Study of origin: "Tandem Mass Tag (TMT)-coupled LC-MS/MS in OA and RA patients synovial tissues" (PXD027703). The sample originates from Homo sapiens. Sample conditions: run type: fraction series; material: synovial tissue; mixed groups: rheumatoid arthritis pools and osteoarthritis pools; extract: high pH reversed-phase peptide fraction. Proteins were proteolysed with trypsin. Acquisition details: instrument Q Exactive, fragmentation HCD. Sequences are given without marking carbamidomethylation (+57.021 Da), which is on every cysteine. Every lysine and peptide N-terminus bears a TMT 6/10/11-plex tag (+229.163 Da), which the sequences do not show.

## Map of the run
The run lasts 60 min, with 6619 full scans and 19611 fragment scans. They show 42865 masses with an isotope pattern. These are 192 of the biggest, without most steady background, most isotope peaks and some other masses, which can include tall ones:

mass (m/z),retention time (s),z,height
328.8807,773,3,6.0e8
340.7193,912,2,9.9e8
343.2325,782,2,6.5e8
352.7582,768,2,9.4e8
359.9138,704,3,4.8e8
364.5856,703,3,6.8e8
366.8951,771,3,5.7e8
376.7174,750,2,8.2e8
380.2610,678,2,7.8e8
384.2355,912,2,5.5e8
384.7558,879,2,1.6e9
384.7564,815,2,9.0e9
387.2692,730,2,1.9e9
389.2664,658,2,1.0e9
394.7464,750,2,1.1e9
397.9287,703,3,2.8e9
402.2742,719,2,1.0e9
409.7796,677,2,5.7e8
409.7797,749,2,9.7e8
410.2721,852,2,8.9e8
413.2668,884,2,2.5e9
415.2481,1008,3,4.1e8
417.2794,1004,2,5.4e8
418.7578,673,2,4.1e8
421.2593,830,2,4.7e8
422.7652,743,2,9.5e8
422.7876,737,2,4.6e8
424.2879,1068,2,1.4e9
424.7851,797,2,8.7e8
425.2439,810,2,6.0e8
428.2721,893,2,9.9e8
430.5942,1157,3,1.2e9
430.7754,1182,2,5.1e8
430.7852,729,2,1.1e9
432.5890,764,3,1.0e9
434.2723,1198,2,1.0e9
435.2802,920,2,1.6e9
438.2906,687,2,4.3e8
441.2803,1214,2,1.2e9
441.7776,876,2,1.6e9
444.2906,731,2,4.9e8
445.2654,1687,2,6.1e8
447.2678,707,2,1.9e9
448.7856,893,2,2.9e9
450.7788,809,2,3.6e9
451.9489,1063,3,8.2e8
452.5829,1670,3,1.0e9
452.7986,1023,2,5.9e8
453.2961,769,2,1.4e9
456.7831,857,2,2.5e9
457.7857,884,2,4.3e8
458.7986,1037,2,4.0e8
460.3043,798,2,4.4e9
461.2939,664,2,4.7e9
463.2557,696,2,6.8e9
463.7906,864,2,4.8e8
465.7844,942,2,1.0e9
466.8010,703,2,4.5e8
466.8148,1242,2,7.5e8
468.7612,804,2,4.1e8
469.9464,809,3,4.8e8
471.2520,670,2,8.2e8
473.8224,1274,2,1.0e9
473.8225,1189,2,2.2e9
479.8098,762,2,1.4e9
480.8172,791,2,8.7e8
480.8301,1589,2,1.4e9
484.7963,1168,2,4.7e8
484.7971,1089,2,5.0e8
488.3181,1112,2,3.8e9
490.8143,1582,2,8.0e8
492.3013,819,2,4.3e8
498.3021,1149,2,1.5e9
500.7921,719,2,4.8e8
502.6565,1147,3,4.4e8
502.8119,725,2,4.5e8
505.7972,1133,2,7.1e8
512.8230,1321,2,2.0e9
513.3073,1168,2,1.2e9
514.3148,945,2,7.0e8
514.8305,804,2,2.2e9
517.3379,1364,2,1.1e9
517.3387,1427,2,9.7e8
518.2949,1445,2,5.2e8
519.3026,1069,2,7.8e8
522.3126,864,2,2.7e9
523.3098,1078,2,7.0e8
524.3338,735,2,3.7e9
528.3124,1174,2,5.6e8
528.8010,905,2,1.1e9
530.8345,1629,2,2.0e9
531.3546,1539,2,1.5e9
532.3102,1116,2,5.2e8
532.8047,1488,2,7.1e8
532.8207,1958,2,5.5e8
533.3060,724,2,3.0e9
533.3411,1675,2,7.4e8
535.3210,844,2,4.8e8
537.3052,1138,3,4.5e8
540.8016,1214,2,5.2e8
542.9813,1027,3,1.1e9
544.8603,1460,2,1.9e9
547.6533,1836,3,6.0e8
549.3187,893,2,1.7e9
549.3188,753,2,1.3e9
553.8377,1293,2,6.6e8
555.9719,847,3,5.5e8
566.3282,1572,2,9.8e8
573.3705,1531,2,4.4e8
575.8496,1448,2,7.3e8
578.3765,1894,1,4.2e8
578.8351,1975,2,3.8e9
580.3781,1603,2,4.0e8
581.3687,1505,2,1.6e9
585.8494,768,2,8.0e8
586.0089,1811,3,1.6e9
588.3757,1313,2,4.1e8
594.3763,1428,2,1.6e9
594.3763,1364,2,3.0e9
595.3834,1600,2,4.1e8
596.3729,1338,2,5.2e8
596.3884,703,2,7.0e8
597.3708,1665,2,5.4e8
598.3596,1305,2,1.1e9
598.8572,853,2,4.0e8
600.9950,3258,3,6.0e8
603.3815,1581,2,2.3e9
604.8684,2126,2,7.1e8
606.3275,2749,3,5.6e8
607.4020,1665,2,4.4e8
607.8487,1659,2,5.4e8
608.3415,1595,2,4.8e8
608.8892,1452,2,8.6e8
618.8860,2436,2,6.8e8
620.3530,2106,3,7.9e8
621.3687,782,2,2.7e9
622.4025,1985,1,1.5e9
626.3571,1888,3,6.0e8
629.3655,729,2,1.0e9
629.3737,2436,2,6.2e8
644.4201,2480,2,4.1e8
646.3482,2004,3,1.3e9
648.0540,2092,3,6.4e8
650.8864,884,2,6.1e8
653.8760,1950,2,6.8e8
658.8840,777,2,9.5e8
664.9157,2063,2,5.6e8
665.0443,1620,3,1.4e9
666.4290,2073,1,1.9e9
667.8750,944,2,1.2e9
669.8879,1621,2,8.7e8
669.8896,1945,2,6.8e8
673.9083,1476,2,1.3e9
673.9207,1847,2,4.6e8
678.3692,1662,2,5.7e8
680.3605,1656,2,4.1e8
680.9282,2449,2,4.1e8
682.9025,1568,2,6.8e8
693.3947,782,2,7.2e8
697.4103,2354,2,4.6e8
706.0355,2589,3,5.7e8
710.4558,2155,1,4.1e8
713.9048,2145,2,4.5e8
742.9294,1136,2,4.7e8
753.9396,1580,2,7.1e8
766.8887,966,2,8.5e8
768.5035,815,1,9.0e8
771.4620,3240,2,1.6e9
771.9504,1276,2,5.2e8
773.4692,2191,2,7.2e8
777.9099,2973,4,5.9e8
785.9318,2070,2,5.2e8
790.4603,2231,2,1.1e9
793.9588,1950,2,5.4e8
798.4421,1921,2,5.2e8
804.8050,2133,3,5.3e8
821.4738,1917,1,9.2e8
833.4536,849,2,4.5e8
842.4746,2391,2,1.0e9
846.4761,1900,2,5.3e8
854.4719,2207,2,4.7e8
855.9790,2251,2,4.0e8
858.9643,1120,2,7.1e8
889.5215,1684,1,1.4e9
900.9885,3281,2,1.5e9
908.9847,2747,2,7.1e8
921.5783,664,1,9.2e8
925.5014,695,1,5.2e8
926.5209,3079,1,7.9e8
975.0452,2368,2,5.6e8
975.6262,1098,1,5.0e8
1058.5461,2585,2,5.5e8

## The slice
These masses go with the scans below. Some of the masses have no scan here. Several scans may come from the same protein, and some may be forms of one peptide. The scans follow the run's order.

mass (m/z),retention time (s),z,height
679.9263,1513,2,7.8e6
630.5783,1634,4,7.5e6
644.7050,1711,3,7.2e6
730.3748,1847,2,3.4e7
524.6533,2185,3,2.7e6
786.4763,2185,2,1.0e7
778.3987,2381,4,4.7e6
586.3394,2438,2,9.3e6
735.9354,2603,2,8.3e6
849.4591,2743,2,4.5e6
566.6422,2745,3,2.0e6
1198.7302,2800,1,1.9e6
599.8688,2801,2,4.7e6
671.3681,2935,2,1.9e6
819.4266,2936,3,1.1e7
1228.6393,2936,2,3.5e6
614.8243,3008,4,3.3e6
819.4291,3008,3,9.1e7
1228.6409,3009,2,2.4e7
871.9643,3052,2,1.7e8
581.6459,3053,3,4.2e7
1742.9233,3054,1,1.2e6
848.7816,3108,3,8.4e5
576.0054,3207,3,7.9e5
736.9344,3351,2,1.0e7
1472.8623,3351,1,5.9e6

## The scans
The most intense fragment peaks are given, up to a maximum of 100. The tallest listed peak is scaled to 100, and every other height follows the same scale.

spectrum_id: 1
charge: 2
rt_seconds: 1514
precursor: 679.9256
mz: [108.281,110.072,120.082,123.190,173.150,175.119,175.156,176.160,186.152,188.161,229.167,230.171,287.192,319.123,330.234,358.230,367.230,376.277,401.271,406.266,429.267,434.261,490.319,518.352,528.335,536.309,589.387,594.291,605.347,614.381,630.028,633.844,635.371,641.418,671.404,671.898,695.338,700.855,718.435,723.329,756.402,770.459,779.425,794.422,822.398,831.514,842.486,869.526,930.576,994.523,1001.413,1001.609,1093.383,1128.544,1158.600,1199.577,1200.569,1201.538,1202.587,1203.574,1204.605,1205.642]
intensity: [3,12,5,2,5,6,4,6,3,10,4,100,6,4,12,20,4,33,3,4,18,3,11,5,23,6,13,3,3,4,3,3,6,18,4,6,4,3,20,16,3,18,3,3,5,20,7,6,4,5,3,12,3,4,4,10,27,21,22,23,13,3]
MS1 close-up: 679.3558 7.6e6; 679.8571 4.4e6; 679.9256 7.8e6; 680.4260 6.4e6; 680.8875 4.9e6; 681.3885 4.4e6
Ions assigned: intact tag = 230.171, a1 = 330.234, b1 = 358.230, y1 = 376.277, a2 = 401.271, b2 = 429.267, y2 = 490.319, b3 = 528.335, y3 = 589.387, b4 = 641.418, parent-NH3²⁺ = 671.404, y4 = 718.435, b5 = 770.459, y5 = 831.514, b6 = 869.526, y6 = 930.576, y7 = 1001.609
Peptide: QAVIEVNK (firm, 99%)
From: a variant or close relative of Collagen alpha-3(VI) chain (COL6A3, P12111)

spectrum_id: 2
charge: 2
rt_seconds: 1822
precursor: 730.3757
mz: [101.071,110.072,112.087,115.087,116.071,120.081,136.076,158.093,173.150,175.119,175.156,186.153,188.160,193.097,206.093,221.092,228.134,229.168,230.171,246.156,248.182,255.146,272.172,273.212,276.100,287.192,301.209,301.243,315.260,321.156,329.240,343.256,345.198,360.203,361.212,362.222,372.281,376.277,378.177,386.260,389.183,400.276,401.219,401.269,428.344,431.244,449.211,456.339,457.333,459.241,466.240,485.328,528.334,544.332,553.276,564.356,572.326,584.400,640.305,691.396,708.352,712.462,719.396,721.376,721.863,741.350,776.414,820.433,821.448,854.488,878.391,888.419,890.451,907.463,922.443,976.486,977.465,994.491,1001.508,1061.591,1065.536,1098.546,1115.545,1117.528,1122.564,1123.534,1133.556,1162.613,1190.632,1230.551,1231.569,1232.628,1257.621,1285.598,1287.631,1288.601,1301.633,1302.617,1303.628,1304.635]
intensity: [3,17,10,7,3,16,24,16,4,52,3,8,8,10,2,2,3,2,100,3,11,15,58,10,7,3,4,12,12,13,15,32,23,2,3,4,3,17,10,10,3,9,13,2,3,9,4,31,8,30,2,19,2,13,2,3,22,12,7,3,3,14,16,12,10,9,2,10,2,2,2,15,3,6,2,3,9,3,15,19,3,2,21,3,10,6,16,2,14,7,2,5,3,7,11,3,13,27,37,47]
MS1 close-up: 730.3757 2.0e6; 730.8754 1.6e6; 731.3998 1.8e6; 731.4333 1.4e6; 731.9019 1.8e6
Ions assigned: immonium R-NH3 = 112.087, immonium F = 120.081, immonium Y = 136.076, y1-NH3 = 158.093, y1 = 175.119, intact tag = 230.171, y2-NH3 = 321.156, b1 = 345.198, y3-NH3 = 378.177, a2 = 431.244, y4-NH3 = 449.211, b2 = 459.241, y4 = 466.240, a3 = 544.332, y5 = 553.276, b3 = 572.326, y6 = 640.305, a4 = 691.396, b4 = 719.396, parent-H2O²⁺ = 721.376, parent-NH3²⁺ = 721.863, y7 = 741.350, b5 = 820.433, y8 = 888.419, b6-NH3 = 890.451, b6 = 907.463, b7-H2O = 976.486, b7-NH3 = 977.465, b7 = 994.491, y9 = 1001.508, b8 = 1065.536, y10 = 1115.545, b9 = 1122.564
Peptide: N[+0.9840]NLFTSSAGYR (firm, 99%)
From: Collagen alpha-3(VI) chain (COL6A3, P12111)

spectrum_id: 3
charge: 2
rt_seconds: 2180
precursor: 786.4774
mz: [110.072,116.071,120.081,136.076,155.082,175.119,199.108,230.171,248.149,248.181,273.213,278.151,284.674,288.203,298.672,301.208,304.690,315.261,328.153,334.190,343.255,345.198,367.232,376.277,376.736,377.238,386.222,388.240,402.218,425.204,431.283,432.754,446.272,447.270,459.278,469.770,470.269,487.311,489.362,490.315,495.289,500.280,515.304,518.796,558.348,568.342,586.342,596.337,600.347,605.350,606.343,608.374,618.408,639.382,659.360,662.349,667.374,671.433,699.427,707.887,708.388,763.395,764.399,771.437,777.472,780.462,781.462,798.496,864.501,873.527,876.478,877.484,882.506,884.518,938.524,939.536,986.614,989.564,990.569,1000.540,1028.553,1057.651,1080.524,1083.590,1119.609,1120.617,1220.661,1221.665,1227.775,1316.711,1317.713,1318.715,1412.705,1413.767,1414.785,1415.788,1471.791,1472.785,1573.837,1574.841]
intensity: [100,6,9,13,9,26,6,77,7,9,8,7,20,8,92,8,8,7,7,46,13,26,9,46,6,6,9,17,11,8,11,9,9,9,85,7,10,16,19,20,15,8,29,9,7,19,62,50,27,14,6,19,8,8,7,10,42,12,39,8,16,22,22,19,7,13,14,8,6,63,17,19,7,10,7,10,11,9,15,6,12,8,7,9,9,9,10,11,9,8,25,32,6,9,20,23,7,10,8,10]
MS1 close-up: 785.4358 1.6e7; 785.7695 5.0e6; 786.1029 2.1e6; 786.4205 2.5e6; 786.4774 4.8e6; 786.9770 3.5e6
Ions assigned: intact tag = 230.171, b1 = 345.198, y1 = 376.277, b2 = 402.218, a3 = 487.311, y2 = 489.362, b3 = 515.304, a4 = 558.348, b4 = 586.342, y3 = 618.408, y4-H2O = 671.433, b5 = 699.427, parent-H2O²⁺ = 777.472, y6 = 873.527, y7 = 986.614, y8 = 1057.651, b9 = 1083.590
Peptide: DGLALPSAELK (firm, 99%)
From: Collagen alpha-3(VI) chain (COL6A3, P12111)

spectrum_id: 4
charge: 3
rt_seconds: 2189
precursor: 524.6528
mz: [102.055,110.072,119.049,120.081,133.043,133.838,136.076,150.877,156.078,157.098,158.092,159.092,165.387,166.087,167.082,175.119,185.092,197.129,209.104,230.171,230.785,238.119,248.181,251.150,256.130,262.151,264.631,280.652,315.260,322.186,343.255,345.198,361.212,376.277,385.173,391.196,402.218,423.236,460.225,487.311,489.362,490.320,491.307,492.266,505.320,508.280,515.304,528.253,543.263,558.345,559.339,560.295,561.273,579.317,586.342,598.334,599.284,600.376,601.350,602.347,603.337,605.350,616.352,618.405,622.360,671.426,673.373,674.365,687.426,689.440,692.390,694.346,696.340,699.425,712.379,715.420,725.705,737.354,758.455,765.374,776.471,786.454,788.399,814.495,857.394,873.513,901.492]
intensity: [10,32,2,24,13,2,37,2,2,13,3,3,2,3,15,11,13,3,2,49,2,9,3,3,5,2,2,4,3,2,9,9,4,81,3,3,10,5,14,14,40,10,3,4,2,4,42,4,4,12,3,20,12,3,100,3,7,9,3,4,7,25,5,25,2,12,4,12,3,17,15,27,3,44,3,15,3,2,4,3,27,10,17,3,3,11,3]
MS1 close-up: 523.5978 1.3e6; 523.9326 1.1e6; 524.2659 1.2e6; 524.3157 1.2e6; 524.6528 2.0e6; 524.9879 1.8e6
Same neutral mass as scan 3, at another charge and at about the same time. Recurring here: that scan's b1, b2, b3, b4, b5, y1, y2 and y3.
Ions assigned: immonium E = 102.055, internal-PS-CO = 157.098, internal-PS-H2O = 167.082, internal-PS = 185.092, intact tag = 230.171, internal-PSA-H2O = 238.119, internal-PSA = 256.130, b1 = 345.198, y1 = 376.277, internal-PSAE = 385.173, b2 = 402.218, a3 = 487.311, y2 = 489.362, b3 = 515.304, a4 = 558.345, b4 = 586.342, y3 = 618.405, y4-H2O = 671.426, y4 = 689.440, b5 = 699.425, y5-H2O = 758.455, y5 = 776.471
Peptide: DGLALPSAELK (firm, 99%)
From: Collagen alpha-3(VI) chain (COL6A3, P12111)
Likely co-fragmented peptide: MFADYLAHESR, 3+, precursor 523.60. Ions: y1 = 175.119, y2 = 262.151, y3 = 391.196, b2 = 508.280, y4 = 528.253, b3 = 579.317, b4 = 694.346, y6 = 712.379

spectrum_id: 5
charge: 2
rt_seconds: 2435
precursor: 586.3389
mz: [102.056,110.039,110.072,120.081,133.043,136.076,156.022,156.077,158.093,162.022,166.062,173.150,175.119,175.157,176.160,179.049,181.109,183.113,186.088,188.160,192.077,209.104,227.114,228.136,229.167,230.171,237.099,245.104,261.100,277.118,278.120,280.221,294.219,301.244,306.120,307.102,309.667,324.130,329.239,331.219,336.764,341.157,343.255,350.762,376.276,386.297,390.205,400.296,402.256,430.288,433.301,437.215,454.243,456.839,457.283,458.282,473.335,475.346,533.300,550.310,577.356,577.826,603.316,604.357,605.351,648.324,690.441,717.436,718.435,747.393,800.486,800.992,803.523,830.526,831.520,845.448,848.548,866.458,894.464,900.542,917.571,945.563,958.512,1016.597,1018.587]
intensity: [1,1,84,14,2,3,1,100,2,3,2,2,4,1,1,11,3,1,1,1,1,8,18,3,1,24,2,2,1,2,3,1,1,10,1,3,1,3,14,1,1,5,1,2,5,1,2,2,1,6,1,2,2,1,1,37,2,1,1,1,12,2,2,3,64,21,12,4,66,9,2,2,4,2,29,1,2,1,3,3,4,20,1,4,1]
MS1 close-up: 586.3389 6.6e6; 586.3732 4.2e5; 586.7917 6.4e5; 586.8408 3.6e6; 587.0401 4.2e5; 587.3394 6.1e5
Ions assigned: immonium E = 102.056, immonium H = 110.072, immonium F = 120.081, y1 = 156.077, internal-NA-CO = 158.093, internal-NA = 186.088, y2-H2O = 209.104, y2 = 227.114, internal-LN = 228.136, intact tag = 230.171, internal-EF = 277.118, a1 = 301.244, y3-NH3 = 324.130, b1 = 329.239, y3 = 341.157, internal-EFL = 390.205, a2 = 430.288, y4-NH3 = 437.215, y4 = 454.243, b2 = 458.282, a3 = 577.356, parent-NH3²⁺ = 577.826, b3 = 605.351, a4 = 690.441, b4 = 718.435, a5 = 803.523, b5 = 831.520, a6 = 917.571, b6 = 945.563, b7 = 1016.597
Peptide: VEFLLNAH (firm, 99%)
From: Collagen alpha-3(VI) chain (COL6A3, P12111)

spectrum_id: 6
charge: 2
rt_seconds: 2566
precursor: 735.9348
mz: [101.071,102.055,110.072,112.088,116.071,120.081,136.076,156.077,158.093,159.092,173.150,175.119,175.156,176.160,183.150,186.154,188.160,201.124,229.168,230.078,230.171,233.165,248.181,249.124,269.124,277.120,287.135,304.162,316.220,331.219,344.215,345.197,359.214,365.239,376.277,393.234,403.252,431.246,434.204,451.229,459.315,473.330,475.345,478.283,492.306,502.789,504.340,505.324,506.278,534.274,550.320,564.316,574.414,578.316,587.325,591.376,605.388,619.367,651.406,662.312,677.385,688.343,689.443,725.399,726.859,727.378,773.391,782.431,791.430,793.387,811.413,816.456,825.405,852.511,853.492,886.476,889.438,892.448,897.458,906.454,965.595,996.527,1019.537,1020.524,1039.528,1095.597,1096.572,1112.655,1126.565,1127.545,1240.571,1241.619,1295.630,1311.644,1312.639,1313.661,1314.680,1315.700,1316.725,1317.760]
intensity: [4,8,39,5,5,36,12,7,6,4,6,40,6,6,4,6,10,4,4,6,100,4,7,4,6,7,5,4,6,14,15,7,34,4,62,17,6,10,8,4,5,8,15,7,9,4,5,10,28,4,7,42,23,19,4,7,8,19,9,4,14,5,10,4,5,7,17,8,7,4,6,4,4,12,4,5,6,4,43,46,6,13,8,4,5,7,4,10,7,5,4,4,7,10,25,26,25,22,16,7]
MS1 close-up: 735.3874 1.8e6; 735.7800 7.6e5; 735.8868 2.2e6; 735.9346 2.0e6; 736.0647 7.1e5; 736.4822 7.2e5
Ions assigned: immonium E = 102.055, immonium F = 120.081, immonium Y = 136.076, intact tag = 230.171, a1 = 331.219, b1 = 359.214, y1 = 376.277, y2 = 475.345, a2 = 478.283, b2 = 506.278, y3 = 574.414, a3 = 591.376, b3 = 619.367, y4 = 689.443, b4 = 782.431, y5 = 852.511, b5 = 897.458, y6 = 965.595, b6 = 996.527, b7 = 1095.597, y7 = 1112.655
Peptide: EFLYDVVK (firm, 99%)
From: Collagen alpha-3(VI) chain (COL6A3, P12111)

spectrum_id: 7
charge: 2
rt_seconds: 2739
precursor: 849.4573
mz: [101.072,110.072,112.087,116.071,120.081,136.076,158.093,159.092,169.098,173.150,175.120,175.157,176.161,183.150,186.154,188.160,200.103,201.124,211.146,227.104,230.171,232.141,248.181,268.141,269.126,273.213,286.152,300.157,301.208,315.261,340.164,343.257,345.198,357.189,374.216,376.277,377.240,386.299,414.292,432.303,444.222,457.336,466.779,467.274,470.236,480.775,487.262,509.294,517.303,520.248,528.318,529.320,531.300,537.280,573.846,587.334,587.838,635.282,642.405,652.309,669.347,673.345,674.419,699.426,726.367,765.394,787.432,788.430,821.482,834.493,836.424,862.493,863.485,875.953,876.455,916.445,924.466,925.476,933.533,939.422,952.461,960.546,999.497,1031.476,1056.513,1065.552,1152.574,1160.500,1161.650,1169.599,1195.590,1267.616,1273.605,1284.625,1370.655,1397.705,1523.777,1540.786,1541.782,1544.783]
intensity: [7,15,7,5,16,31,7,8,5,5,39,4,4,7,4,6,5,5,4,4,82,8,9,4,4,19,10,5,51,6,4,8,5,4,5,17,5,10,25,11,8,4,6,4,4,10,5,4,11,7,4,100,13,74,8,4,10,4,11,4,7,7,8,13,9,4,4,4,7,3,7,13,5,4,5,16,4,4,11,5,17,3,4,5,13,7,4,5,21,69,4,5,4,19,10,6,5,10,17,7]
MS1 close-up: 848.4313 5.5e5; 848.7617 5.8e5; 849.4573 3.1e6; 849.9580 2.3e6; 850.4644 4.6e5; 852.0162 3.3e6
Ions assigned: immonium Q = 101.072, immonium R-NH3 = 112.087, immonium Y = 136.076, y1-NH3 = 158.093, y1 = 175.120, internal-AQ = 200.103, intact tag = 230.171, a1 = 273.213, y2-NH3 = 286.152, internal-ALD = 300.157, b1 = 301.208, y3-NH3 = 357.189, y3 = 374.216, a2 = 386.299, b2 = 414.292, y4-NH3 = 520.248, b3 = 529.320, y4 = 537.280, y5-NH3 = 635.282, b4 = 642.405, y5 = 652.309, b5 = 699.426, y6 = 765.394, a6 = 834.493, y7 = 836.424, b6 = 862.493, b7 = 933.533, y8 = 999.497, y9 = 1056.513, y10-NH3 = 1152.574, b9 = 1161.650, y10 = 1169.599, y11 = 1284.625, y12 = 1397.705
Peptide: ALN[+0.9840]LGYALDYAQR (firm, 99%)
From: Collagen alpha-3(VI) chain (COL6A3, P12111)

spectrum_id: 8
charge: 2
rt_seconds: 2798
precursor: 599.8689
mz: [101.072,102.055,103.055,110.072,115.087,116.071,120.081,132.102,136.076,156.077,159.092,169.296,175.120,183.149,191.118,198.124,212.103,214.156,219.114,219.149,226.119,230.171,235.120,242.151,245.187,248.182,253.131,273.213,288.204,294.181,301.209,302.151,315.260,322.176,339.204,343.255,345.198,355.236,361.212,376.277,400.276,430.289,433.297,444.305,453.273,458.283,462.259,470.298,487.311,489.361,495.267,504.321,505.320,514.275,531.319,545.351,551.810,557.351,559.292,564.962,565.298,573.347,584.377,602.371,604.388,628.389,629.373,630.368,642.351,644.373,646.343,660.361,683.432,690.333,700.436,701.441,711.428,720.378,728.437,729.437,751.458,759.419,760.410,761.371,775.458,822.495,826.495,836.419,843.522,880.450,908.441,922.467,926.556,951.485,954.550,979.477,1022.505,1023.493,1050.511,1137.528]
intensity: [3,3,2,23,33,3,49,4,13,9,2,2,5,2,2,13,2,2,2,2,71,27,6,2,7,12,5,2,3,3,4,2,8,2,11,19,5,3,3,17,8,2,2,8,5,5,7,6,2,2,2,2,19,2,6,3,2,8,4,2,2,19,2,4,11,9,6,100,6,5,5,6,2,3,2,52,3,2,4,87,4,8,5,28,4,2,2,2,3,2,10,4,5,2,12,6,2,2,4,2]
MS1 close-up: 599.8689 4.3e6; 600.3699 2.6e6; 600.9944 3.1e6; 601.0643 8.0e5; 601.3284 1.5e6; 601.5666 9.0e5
Ions assigned: immonium Q = 101.072, immonium E = 102.055, y1 = 132.102, intact tag = 230.171, y2 = 245.187, a1 = 315.260, internal-PQL = 339.204, b1 = 343.255, y3-H2O = 355.236, b2 = 444.305, y4-NH3 = 453.273, y4 = 470.298, a3 = 545.351, b3 = 573.347, a4 = 602.371, b4 = 630.368, a5 = 701.441, b5-H2O = 711.428, b5 = 729.437, b6 = 826.495, a7 = 926.556, b7 = 954.550
Peptide: ITEGVPQLL (firm, 99%)
From: Collagen alpha-3(VI) chain (COL6A3, P12111)

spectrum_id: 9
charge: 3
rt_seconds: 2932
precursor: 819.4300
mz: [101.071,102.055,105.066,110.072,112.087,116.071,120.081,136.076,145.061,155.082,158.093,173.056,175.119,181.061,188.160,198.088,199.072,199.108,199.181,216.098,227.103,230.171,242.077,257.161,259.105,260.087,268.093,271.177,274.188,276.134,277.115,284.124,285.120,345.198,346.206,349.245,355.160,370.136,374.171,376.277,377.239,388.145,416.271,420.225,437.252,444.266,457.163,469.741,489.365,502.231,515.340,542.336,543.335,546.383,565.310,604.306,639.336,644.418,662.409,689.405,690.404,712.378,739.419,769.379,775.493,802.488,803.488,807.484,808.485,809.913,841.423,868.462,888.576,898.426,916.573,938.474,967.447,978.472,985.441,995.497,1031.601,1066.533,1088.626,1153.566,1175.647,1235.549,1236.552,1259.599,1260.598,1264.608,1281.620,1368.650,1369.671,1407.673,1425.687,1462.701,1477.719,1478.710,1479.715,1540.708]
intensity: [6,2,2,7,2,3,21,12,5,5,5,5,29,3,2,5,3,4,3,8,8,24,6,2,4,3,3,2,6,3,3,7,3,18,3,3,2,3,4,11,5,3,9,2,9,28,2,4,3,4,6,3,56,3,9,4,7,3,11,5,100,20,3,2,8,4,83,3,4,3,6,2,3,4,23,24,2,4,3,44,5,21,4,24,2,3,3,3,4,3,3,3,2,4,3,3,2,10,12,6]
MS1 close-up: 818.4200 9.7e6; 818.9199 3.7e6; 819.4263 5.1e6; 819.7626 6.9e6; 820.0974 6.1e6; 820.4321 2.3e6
Ions assigned: immonium Q = 101.071, immonium E = 102.055, immonium R-NH3 = 112.087, immonium F = 120.081, immonium Y = 136.076, internal-GS = 145.061, internal-GP = 155.082, y1-NH3 = 158.093, internal-DG = 173.056, y1 = 175.119, internal-SQ-H2O = 198.088, internal-PE-CO = 199.108, internal-SQ = 216.098, internal-PE = 227.103, intact tag = 230.171, internal-DGS-H2O = 242.077, y2-NH3 = 257.161, internal-DGS = 260.087, y2 = 274.188, internal-FQ = 276.134, internal-GPE = 284.124, b1 = 345.198, internal-AGPE = 355.160, internal-PEF = 374.171, internal-DGSQ = 388.145, a2 = 416.271, y3-NH3 = 420.225, y3 = 437.252, b2 = 444.266, y7²⁺ = 469.741, internal-PEFQ = 502.231, a3 = 515.340, b3 = 543.335, y4 = 565.310, a4 = 662.409, b4 = 690.404, y5 = 712.378, a5 = 775.493, b5 = 803.488, y6 = 841.423, a6 = 888.576, b6 = 916.573, y7 = 938.474, y8-NH3 = 978.472, y8 = 995.497, b7 = 1031.601, y9 = 1066.533, b8 = 1088.626, y10 = 1153.566, b9 = 1175.647, y11-NH3 = 1264.608, y11 = 1281.620, y12 = 1368.650, y13-H2O = 1407.673, y13 = 1425.687, y14 = 1540.708
Peptide: DVVFLIDGSQSAGPEFQYVR (firm, 99%)
From: Collagen alpha-3(VI) chain (COL6A3, P12111)

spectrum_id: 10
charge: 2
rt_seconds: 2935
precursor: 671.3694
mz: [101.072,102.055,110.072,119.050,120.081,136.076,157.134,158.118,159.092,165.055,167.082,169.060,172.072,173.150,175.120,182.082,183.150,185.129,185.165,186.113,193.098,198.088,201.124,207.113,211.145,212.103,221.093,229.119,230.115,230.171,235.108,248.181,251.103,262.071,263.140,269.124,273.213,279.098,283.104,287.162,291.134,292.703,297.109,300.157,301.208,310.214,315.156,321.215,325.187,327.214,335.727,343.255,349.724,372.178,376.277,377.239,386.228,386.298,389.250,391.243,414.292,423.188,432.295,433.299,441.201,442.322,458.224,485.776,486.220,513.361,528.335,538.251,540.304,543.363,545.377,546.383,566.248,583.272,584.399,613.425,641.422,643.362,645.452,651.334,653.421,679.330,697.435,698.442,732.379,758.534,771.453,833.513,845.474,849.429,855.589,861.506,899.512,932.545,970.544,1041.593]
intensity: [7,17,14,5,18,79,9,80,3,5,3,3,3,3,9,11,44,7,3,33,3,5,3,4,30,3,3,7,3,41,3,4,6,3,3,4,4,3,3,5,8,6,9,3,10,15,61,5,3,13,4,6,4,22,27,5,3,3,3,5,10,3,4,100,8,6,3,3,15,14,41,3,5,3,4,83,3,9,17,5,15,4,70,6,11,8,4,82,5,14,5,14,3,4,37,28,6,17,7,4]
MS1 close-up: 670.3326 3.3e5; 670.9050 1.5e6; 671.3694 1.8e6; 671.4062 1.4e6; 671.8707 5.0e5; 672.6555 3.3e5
Ions assigned: immonium Y = 136.076, y1 = 182.082, intact tag = 230.171, a1 = 273.213, y2-H2O = 279.098, y2 = 297.109, internal-ALD = 300.157, b1 = 301.208, a2 = 386.298, b2 = 414.292, b3 = 528.335, a4 = 613.425, b4 = 641.422, b5 = 698.442, a6 = 833.513, b6 = 861.506, b7 = 932.545
Peptide: ALNLGYALDY (firm, 99%)
From: Collagen alpha-3(VI) chain (COL6A3, P12111)

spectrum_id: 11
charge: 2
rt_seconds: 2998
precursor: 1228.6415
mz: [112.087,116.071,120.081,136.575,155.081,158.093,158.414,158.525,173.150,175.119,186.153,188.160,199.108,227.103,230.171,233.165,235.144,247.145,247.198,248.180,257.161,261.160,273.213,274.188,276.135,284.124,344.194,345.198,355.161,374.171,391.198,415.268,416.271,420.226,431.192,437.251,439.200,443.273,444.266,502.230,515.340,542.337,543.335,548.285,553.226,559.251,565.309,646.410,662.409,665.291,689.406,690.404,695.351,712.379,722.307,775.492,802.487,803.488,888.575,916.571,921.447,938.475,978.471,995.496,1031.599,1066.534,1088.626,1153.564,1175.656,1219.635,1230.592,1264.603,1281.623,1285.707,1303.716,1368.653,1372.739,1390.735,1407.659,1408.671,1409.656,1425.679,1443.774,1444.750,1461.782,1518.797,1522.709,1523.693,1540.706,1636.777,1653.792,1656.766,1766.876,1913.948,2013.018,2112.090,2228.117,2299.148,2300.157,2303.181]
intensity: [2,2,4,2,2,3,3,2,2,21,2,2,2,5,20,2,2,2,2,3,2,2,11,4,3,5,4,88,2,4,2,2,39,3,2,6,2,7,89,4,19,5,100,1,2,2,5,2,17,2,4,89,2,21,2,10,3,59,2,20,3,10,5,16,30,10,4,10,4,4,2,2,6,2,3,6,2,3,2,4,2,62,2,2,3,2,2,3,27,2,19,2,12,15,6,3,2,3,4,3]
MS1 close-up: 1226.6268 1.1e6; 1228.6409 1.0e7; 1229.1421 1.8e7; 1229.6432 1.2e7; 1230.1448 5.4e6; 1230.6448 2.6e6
The same neutral mass as scan 9, at another charge. Recurring here: scan 9's y7, y8, y9, y10, y11, y12, y13 and y14.
Ions assigned: immonium R-NH3 = 112.087, immonium F = 120.081, internal-GP = 155.081, y1-NH3 = 158.093, y1 = 175.119, internal-PE-CO = 199.108, internal-PE = 227.103, intact tag = 230.171, internal-FL-CO = 233.165, internal-VF = 247.145, y2-NH3 = 257.161, internal-FL = 261.160, y2 = 274.188, internal-FQ = 276.135, internal-GPE = 284.124, b1 = 345.198, internal-AGPE = 355.161, internal-PEF = 374.171, internal-QYV = 391.198, a2 = 416.271, y3-NH3 = 420.226, internal-GPEF = 431.192, y3 = 437.251, internal-FQY = 439.200, b2 = 444.266, internal-PEFQ = 502.230, a3 = 515.340, b3 = 543.335, y4-NH3 = 548.285, y4 = 565.309, a4 = 662.409, internal-PEFQY = 665.291, b4 = 690.404, y5-NH3 = 695.351, y5 = 712.379, a5 = 775.492, b5 = 803.488, a6 = 888.575, b6 = 916.571, y7-NH3 = 921.447, y7 = 938.475, y8-NH3 = 978.471, y8 = 995.496, b7 = 1031.599, y9 = 1066.534, b8 = 1088.626, y10 = 1153.564, b9 = 1175.656, parent-H2O²⁺ = 1219.635, y11-NH3 = 1264.603, y11 = 1281.623, b10-H2O = 1285.707, b10 = 1303.716, y12 = 1368.653, b11-H2O = 1372.739, b11 = 1390.735, y13-H2O = 1407.659, y13-H2O M+1 = 1408.671, y13 = 1425.679, b12-H2O = 1443.774, b12-NH3 = 1444.750, b12 = 1461.782, b13 = 1518.797, y14 = 1540.706, y15-NH3 = 1636.777, y15 = 1653.792, y16 = 1766.876, y17 = 1913.948, y18 = 2013.018, y19 = 2112.090
Peptide: DVVFLIDGSQSAGPEFQYVR (firm, 99%)
From: Collagen alpha-3(VI) chain (COL6A3, P12111)

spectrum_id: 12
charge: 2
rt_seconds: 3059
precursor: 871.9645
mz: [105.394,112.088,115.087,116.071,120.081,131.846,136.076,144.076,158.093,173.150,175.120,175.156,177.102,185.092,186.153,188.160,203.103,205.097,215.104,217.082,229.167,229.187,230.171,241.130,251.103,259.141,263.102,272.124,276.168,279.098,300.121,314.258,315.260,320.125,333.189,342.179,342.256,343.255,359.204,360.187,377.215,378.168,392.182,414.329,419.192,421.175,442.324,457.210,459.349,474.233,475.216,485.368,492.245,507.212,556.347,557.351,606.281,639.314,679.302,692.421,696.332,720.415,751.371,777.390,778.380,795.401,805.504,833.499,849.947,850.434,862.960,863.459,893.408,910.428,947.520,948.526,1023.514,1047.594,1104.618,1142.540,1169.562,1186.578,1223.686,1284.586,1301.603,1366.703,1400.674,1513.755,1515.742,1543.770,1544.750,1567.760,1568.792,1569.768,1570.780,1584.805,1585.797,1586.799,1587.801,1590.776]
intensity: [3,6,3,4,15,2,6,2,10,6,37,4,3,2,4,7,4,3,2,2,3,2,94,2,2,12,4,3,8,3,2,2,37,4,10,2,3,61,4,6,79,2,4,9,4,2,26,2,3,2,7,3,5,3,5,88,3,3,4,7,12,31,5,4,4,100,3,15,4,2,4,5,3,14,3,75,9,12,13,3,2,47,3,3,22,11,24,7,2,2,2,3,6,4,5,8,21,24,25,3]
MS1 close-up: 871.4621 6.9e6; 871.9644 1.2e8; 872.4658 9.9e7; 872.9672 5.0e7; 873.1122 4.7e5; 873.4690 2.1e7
Ions assigned: immonium R-NH3 = 112.088, immonium F = 120.081, immonium Y = 136.076, y1-NH3 = 158.093, y1 = 175.120, internal-GF-CO = 177.102, internal-TT-H2O = 185.092, internal-TT = 203.103, internal-GF = 205.097, internal-VD = 215.104, internal-DT = 217.082, intact tag = 230.171, internal-DY-CO = 251.103, y2-NH3 = 259.141, internal-FD = 263.102, internal-DVG = 272.124, y2 = 276.168, internal-DY = 279.098, a1 = 315.260, internal-GFD = 320.125, b1 = 343.255, y3-H2O = 359.204, y3-NH3 = 360.187, y3 = 377.215, internal-VDY = 378.168, internal-DYL = 392.182, a2 = 414.329, internal-DVGF = 419.192, internal-GFDT = 421.175, b2 = 442.324, y4-H2O = 474.233, y4-NH3 = 475.216, y4 = 492.245, internal-DYLD = 507.212, b3 = 557.351, y5 = 639.314, y6-NH3 = 679.302, a4 = 692.421, y6 = 696.332, b4 = 720.415, y7-H2O = 777.390, y7-NH3 = 778.380, y7 = 795.401, a5 = 805.504, b5 = 833.499, parent-H2O²⁺ = 862.960, parent-NH3²⁺ = 863.459, y8-NH3 = 893.408, y8 = 910.428, b6 = 948.526, y9 = 1023.514, b7 = 1047.594, b8 = 1104.618, y10 = 1186.578, y11-NH3 = 1284.586, y11 = 1301.603, b10 = 1366.703, y12 = 1400.674
Peptide: LVDYLDVGFDTTR (firm, 99%)
From: Collagen alpha-3(VI) chain (COL6A3, P12111)

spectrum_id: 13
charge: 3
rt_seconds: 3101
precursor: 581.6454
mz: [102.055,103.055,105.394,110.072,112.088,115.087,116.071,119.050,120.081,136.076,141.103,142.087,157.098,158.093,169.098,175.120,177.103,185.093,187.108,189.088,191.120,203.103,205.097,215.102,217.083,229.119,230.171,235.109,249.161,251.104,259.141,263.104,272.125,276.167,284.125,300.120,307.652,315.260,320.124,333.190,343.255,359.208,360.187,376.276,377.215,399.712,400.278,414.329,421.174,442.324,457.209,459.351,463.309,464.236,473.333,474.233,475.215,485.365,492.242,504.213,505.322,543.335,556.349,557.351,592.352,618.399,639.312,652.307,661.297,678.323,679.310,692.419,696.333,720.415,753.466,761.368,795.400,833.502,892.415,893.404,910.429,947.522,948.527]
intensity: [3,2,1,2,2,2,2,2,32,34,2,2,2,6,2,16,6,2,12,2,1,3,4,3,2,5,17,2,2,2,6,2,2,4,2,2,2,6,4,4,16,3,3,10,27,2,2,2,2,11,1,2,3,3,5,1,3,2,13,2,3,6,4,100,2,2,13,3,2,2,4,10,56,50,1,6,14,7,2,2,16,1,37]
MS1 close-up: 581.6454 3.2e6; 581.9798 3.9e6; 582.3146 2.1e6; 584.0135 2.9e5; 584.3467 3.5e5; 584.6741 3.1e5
The same neutral mass as scan 12, at another charge. Shared peaks include that scan's y1, y2, y3, y4, y5, y6, y7 and y8.
Ions assigned: immonium R-NH3 = 112.088, immonium F = 120.081, immonium Y = 136.076, internal-VG = 157.098, y1-NH3 = 158.093, y1 = 175.120, internal-GF-CO = 177.103, internal-TT-H2O = 185.093, internal-VD-CO = 187.108, internal-DT-CO = 189.088, internal-TT = 203.103, internal-GF = 205.097, internal-VD = 215.102, internal-DT = 217.083, internal-LD = 229.119, intact tag = 230.171, internal-FD-CO = 235.109, y2-NH3 = 259.141, internal-FD = 263.104, internal-DVG = 272.125, y2 = 276.167, a1 = 315.260, internal-GFD = 320.124, b1 = 343.255, y3-H2O = 359.208, y3-NH3 = 360.187, y3 = 377.215, a2 = 414.329, internal-GFDT = 421.174, b2 = 442.324, y4-H2O = 474.233, y4-NH3 = 475.215, y4 = 492.242, b3 = 557.351, y5 = 639.312, y6-H2O = 678.323, y6-NH3 = 679.310, a4 = 692.419, y6 = 696.333, b4 = 720.415, y7 = 795.400, b5 = 833.502, y8-H2O = 892.415, y8-NH3 = 893.404, y8 = 910.429, b6 = 948.527
Peptide: LVDYLDVGFDTTR (firm, 99%)
From: Collagen alpha-3(VI) chain (COL6A3, P12111)

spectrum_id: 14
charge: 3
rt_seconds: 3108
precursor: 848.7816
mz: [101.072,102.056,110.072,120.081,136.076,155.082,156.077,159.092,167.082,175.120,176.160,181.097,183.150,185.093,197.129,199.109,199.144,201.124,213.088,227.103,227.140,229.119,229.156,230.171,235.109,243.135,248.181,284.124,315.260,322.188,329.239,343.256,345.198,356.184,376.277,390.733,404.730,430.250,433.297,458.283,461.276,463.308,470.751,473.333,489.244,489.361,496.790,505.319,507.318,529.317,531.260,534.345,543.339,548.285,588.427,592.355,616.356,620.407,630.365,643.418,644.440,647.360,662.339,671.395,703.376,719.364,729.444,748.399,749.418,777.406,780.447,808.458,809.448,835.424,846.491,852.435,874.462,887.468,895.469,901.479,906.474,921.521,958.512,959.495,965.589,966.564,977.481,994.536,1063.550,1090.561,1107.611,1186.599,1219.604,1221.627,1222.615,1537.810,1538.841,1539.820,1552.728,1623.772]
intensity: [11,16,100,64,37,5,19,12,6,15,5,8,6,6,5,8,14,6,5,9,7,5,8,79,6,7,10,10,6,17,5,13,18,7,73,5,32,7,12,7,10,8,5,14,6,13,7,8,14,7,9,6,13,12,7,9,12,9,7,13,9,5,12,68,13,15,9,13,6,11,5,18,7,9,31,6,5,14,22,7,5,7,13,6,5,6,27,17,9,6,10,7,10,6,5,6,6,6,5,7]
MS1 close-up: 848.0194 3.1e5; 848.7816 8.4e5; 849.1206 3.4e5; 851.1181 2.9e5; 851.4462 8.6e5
Ions assigned: immonium Q = 101.072, immonium E = 102.056, immonium H = 110.072, immonium F = 120.081, y1 = 175.120, intact tag = 230.171, y2 = 322.188, b5²⁺ = 404.730, b2 = 430.250, b6²⁺ = 461.276, b7²⁺ = 496.790, y4-NH3 = 531.260, b3 = 543.339, y4 = 548.285, y5 = 647.360, b10²⁺ = 662.339, b4 = 671.395, b11²⁺ = 719.364, y6 = 748.399, b5 = 808.458, y7 = 895.469, b6 = 921.521, y8 = 994.536, y9 = 1107.611
Peptide: AELQHIATDDNLVFTVPEFR (firm, 99%)
From: Collagen alpha-3(VI) chain (COL6A3, P12111)

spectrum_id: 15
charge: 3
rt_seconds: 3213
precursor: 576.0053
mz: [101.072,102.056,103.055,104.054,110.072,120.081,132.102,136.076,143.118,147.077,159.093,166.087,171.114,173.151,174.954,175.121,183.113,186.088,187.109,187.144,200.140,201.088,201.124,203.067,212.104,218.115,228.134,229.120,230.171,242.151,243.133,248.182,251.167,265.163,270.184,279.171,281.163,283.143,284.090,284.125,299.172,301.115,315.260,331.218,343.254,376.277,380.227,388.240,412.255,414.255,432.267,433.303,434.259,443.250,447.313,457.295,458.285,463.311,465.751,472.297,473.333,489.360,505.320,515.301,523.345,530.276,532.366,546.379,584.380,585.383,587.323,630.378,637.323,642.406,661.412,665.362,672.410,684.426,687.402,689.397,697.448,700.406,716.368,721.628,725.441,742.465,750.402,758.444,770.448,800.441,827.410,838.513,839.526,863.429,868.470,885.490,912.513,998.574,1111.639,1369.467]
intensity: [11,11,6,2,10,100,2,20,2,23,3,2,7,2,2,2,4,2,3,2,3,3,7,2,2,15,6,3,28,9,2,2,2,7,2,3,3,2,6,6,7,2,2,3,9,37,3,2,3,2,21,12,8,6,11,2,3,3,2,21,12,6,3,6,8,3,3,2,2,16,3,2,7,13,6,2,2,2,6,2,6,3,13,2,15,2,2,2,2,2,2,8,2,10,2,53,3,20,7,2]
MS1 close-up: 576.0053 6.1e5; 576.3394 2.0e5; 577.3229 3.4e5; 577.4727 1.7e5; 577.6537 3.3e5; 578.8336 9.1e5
Ions assigned: immonium Q = 101.072, immonium E = 102.056, y1 = 147.077, y2-NH3 = 201.088, y2 = 218.115, intact tag = 230.171, internal-AVA = 242.151, internal-VAV = 270.184, y3-H2O = 299.172, internal-GQD = 301.115, a1 = 315.260, b1 = 343.254, internal-IQVA = 412.255, b2 = 472.297, b3 = 585.383, b4 = 642.406, b6-NH3 = 868.470, b6 = 885.490, b7 = 998.574
Peptide: LEIGQDLIQVAVAQ (firm, 99%)
From: Collagen alpha-3(VI) chain (COL6A3, P12111)

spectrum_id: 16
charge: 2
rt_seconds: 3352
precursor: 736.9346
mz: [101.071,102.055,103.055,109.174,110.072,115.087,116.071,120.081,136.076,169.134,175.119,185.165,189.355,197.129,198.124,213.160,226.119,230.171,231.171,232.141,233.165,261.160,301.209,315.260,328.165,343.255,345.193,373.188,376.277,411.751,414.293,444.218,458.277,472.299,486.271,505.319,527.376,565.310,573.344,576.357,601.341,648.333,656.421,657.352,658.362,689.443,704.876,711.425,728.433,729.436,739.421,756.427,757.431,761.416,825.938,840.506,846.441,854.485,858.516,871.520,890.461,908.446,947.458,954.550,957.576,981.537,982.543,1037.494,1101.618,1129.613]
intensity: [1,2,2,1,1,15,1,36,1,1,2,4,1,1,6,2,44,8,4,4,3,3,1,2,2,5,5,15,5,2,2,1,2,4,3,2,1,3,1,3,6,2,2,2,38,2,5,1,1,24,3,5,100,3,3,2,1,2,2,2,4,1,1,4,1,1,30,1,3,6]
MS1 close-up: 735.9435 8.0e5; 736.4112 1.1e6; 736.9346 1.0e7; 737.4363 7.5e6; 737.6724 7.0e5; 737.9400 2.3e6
Ions assigned: immonium Q = 101.071, immonium E = 102.055, immonium F = 120.081, internal-VP-CO = 169.134, internal-VP = 197.129, internal-PQ-CO = 198.124, y2-H2O = 213.160, internal-PQ = 226.119, intact tag = 230.171, y2 = 231.171, internal-FL-CO = 233.165, internal-FL = 261.160, a1 = 315.260, b1 = 343.255, internal-PQF = 373.188, b2 = 472.299, internal-PQFL = 486.271, a3 = 573.344, b3 = 601.341, b4 = 658.362, a5 = 729.436, b5-H2O = 739.421, b5 = 757.431, b6 = 854.485, a7 = 954.550, b7 = 982.543, a8 = 1101.618, b8 = 1129.613
Peptide: IEEGVPQFLVL (firm, 99%)
From: Collagen alpha-3(VI) chain (COL6A3, P12111)

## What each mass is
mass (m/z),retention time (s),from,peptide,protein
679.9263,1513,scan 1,QAVIEVNK,a variant or close relative of COL6A3
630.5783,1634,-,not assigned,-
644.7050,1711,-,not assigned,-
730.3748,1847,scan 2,N[+0.9840]NLFTSSAGYR,COL6A3
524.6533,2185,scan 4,DGLALPSAELK,COL6A3
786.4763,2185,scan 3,DGLALPSAELK,COL6A3
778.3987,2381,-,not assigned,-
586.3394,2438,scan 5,VEFLLNAH,COL6A3
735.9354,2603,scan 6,EFLYDVVK,COL6A3
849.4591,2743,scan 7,ALN[+0.9840]LGYALDYAQR,COL6A3
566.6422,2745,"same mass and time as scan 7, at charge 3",ALN[+0.9840]LGYALDYAQR,COL6A3
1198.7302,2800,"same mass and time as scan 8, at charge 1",ITEGVPQLL,COL6A3
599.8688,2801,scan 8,ITEGVPQLL,COL6A3
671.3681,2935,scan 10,ALNLGYALDY,COL6A3
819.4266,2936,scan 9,DVVFLIDGSQSAGPEFQYVR,COL6A3
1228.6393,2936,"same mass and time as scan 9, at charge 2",DVVFLIDGSQSAGPEFQYVR,COL6A3
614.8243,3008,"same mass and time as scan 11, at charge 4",DVVFLIDGSQSAGPEFQYVR,COL6A3
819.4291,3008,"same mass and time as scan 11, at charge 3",DVVFLIDGSQSAGPEFQYVR,COL6A3
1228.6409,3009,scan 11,DVVFLIDGSQSAGPEFQYVR,COL6A3
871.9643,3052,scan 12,LVDYLDVGFDTTR,COL6A3
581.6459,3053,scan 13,LVDYLDVGFDTTR,COL6A3
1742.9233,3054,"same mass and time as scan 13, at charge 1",LVDYLDVGFDTTR,COL6A3
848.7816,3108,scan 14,AELQHIATDDNLVFTVPEFR,COL6A3
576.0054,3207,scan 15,LEIGQDLIQVAVAQ,COL6A3
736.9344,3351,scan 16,IEEGVPQFLVL,COL6A3
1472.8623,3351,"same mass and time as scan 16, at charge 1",IEEGVPQFLVL,COL6A3

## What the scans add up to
- Scans 1, 2, 3, 4, 5, 6, 7, 8, 9, 10, 11, 12, 13, 14, 15 and 16: 13 peptides of Collagen alpha-3(VI) chain (COL6A3, P12111) or of its close relatives.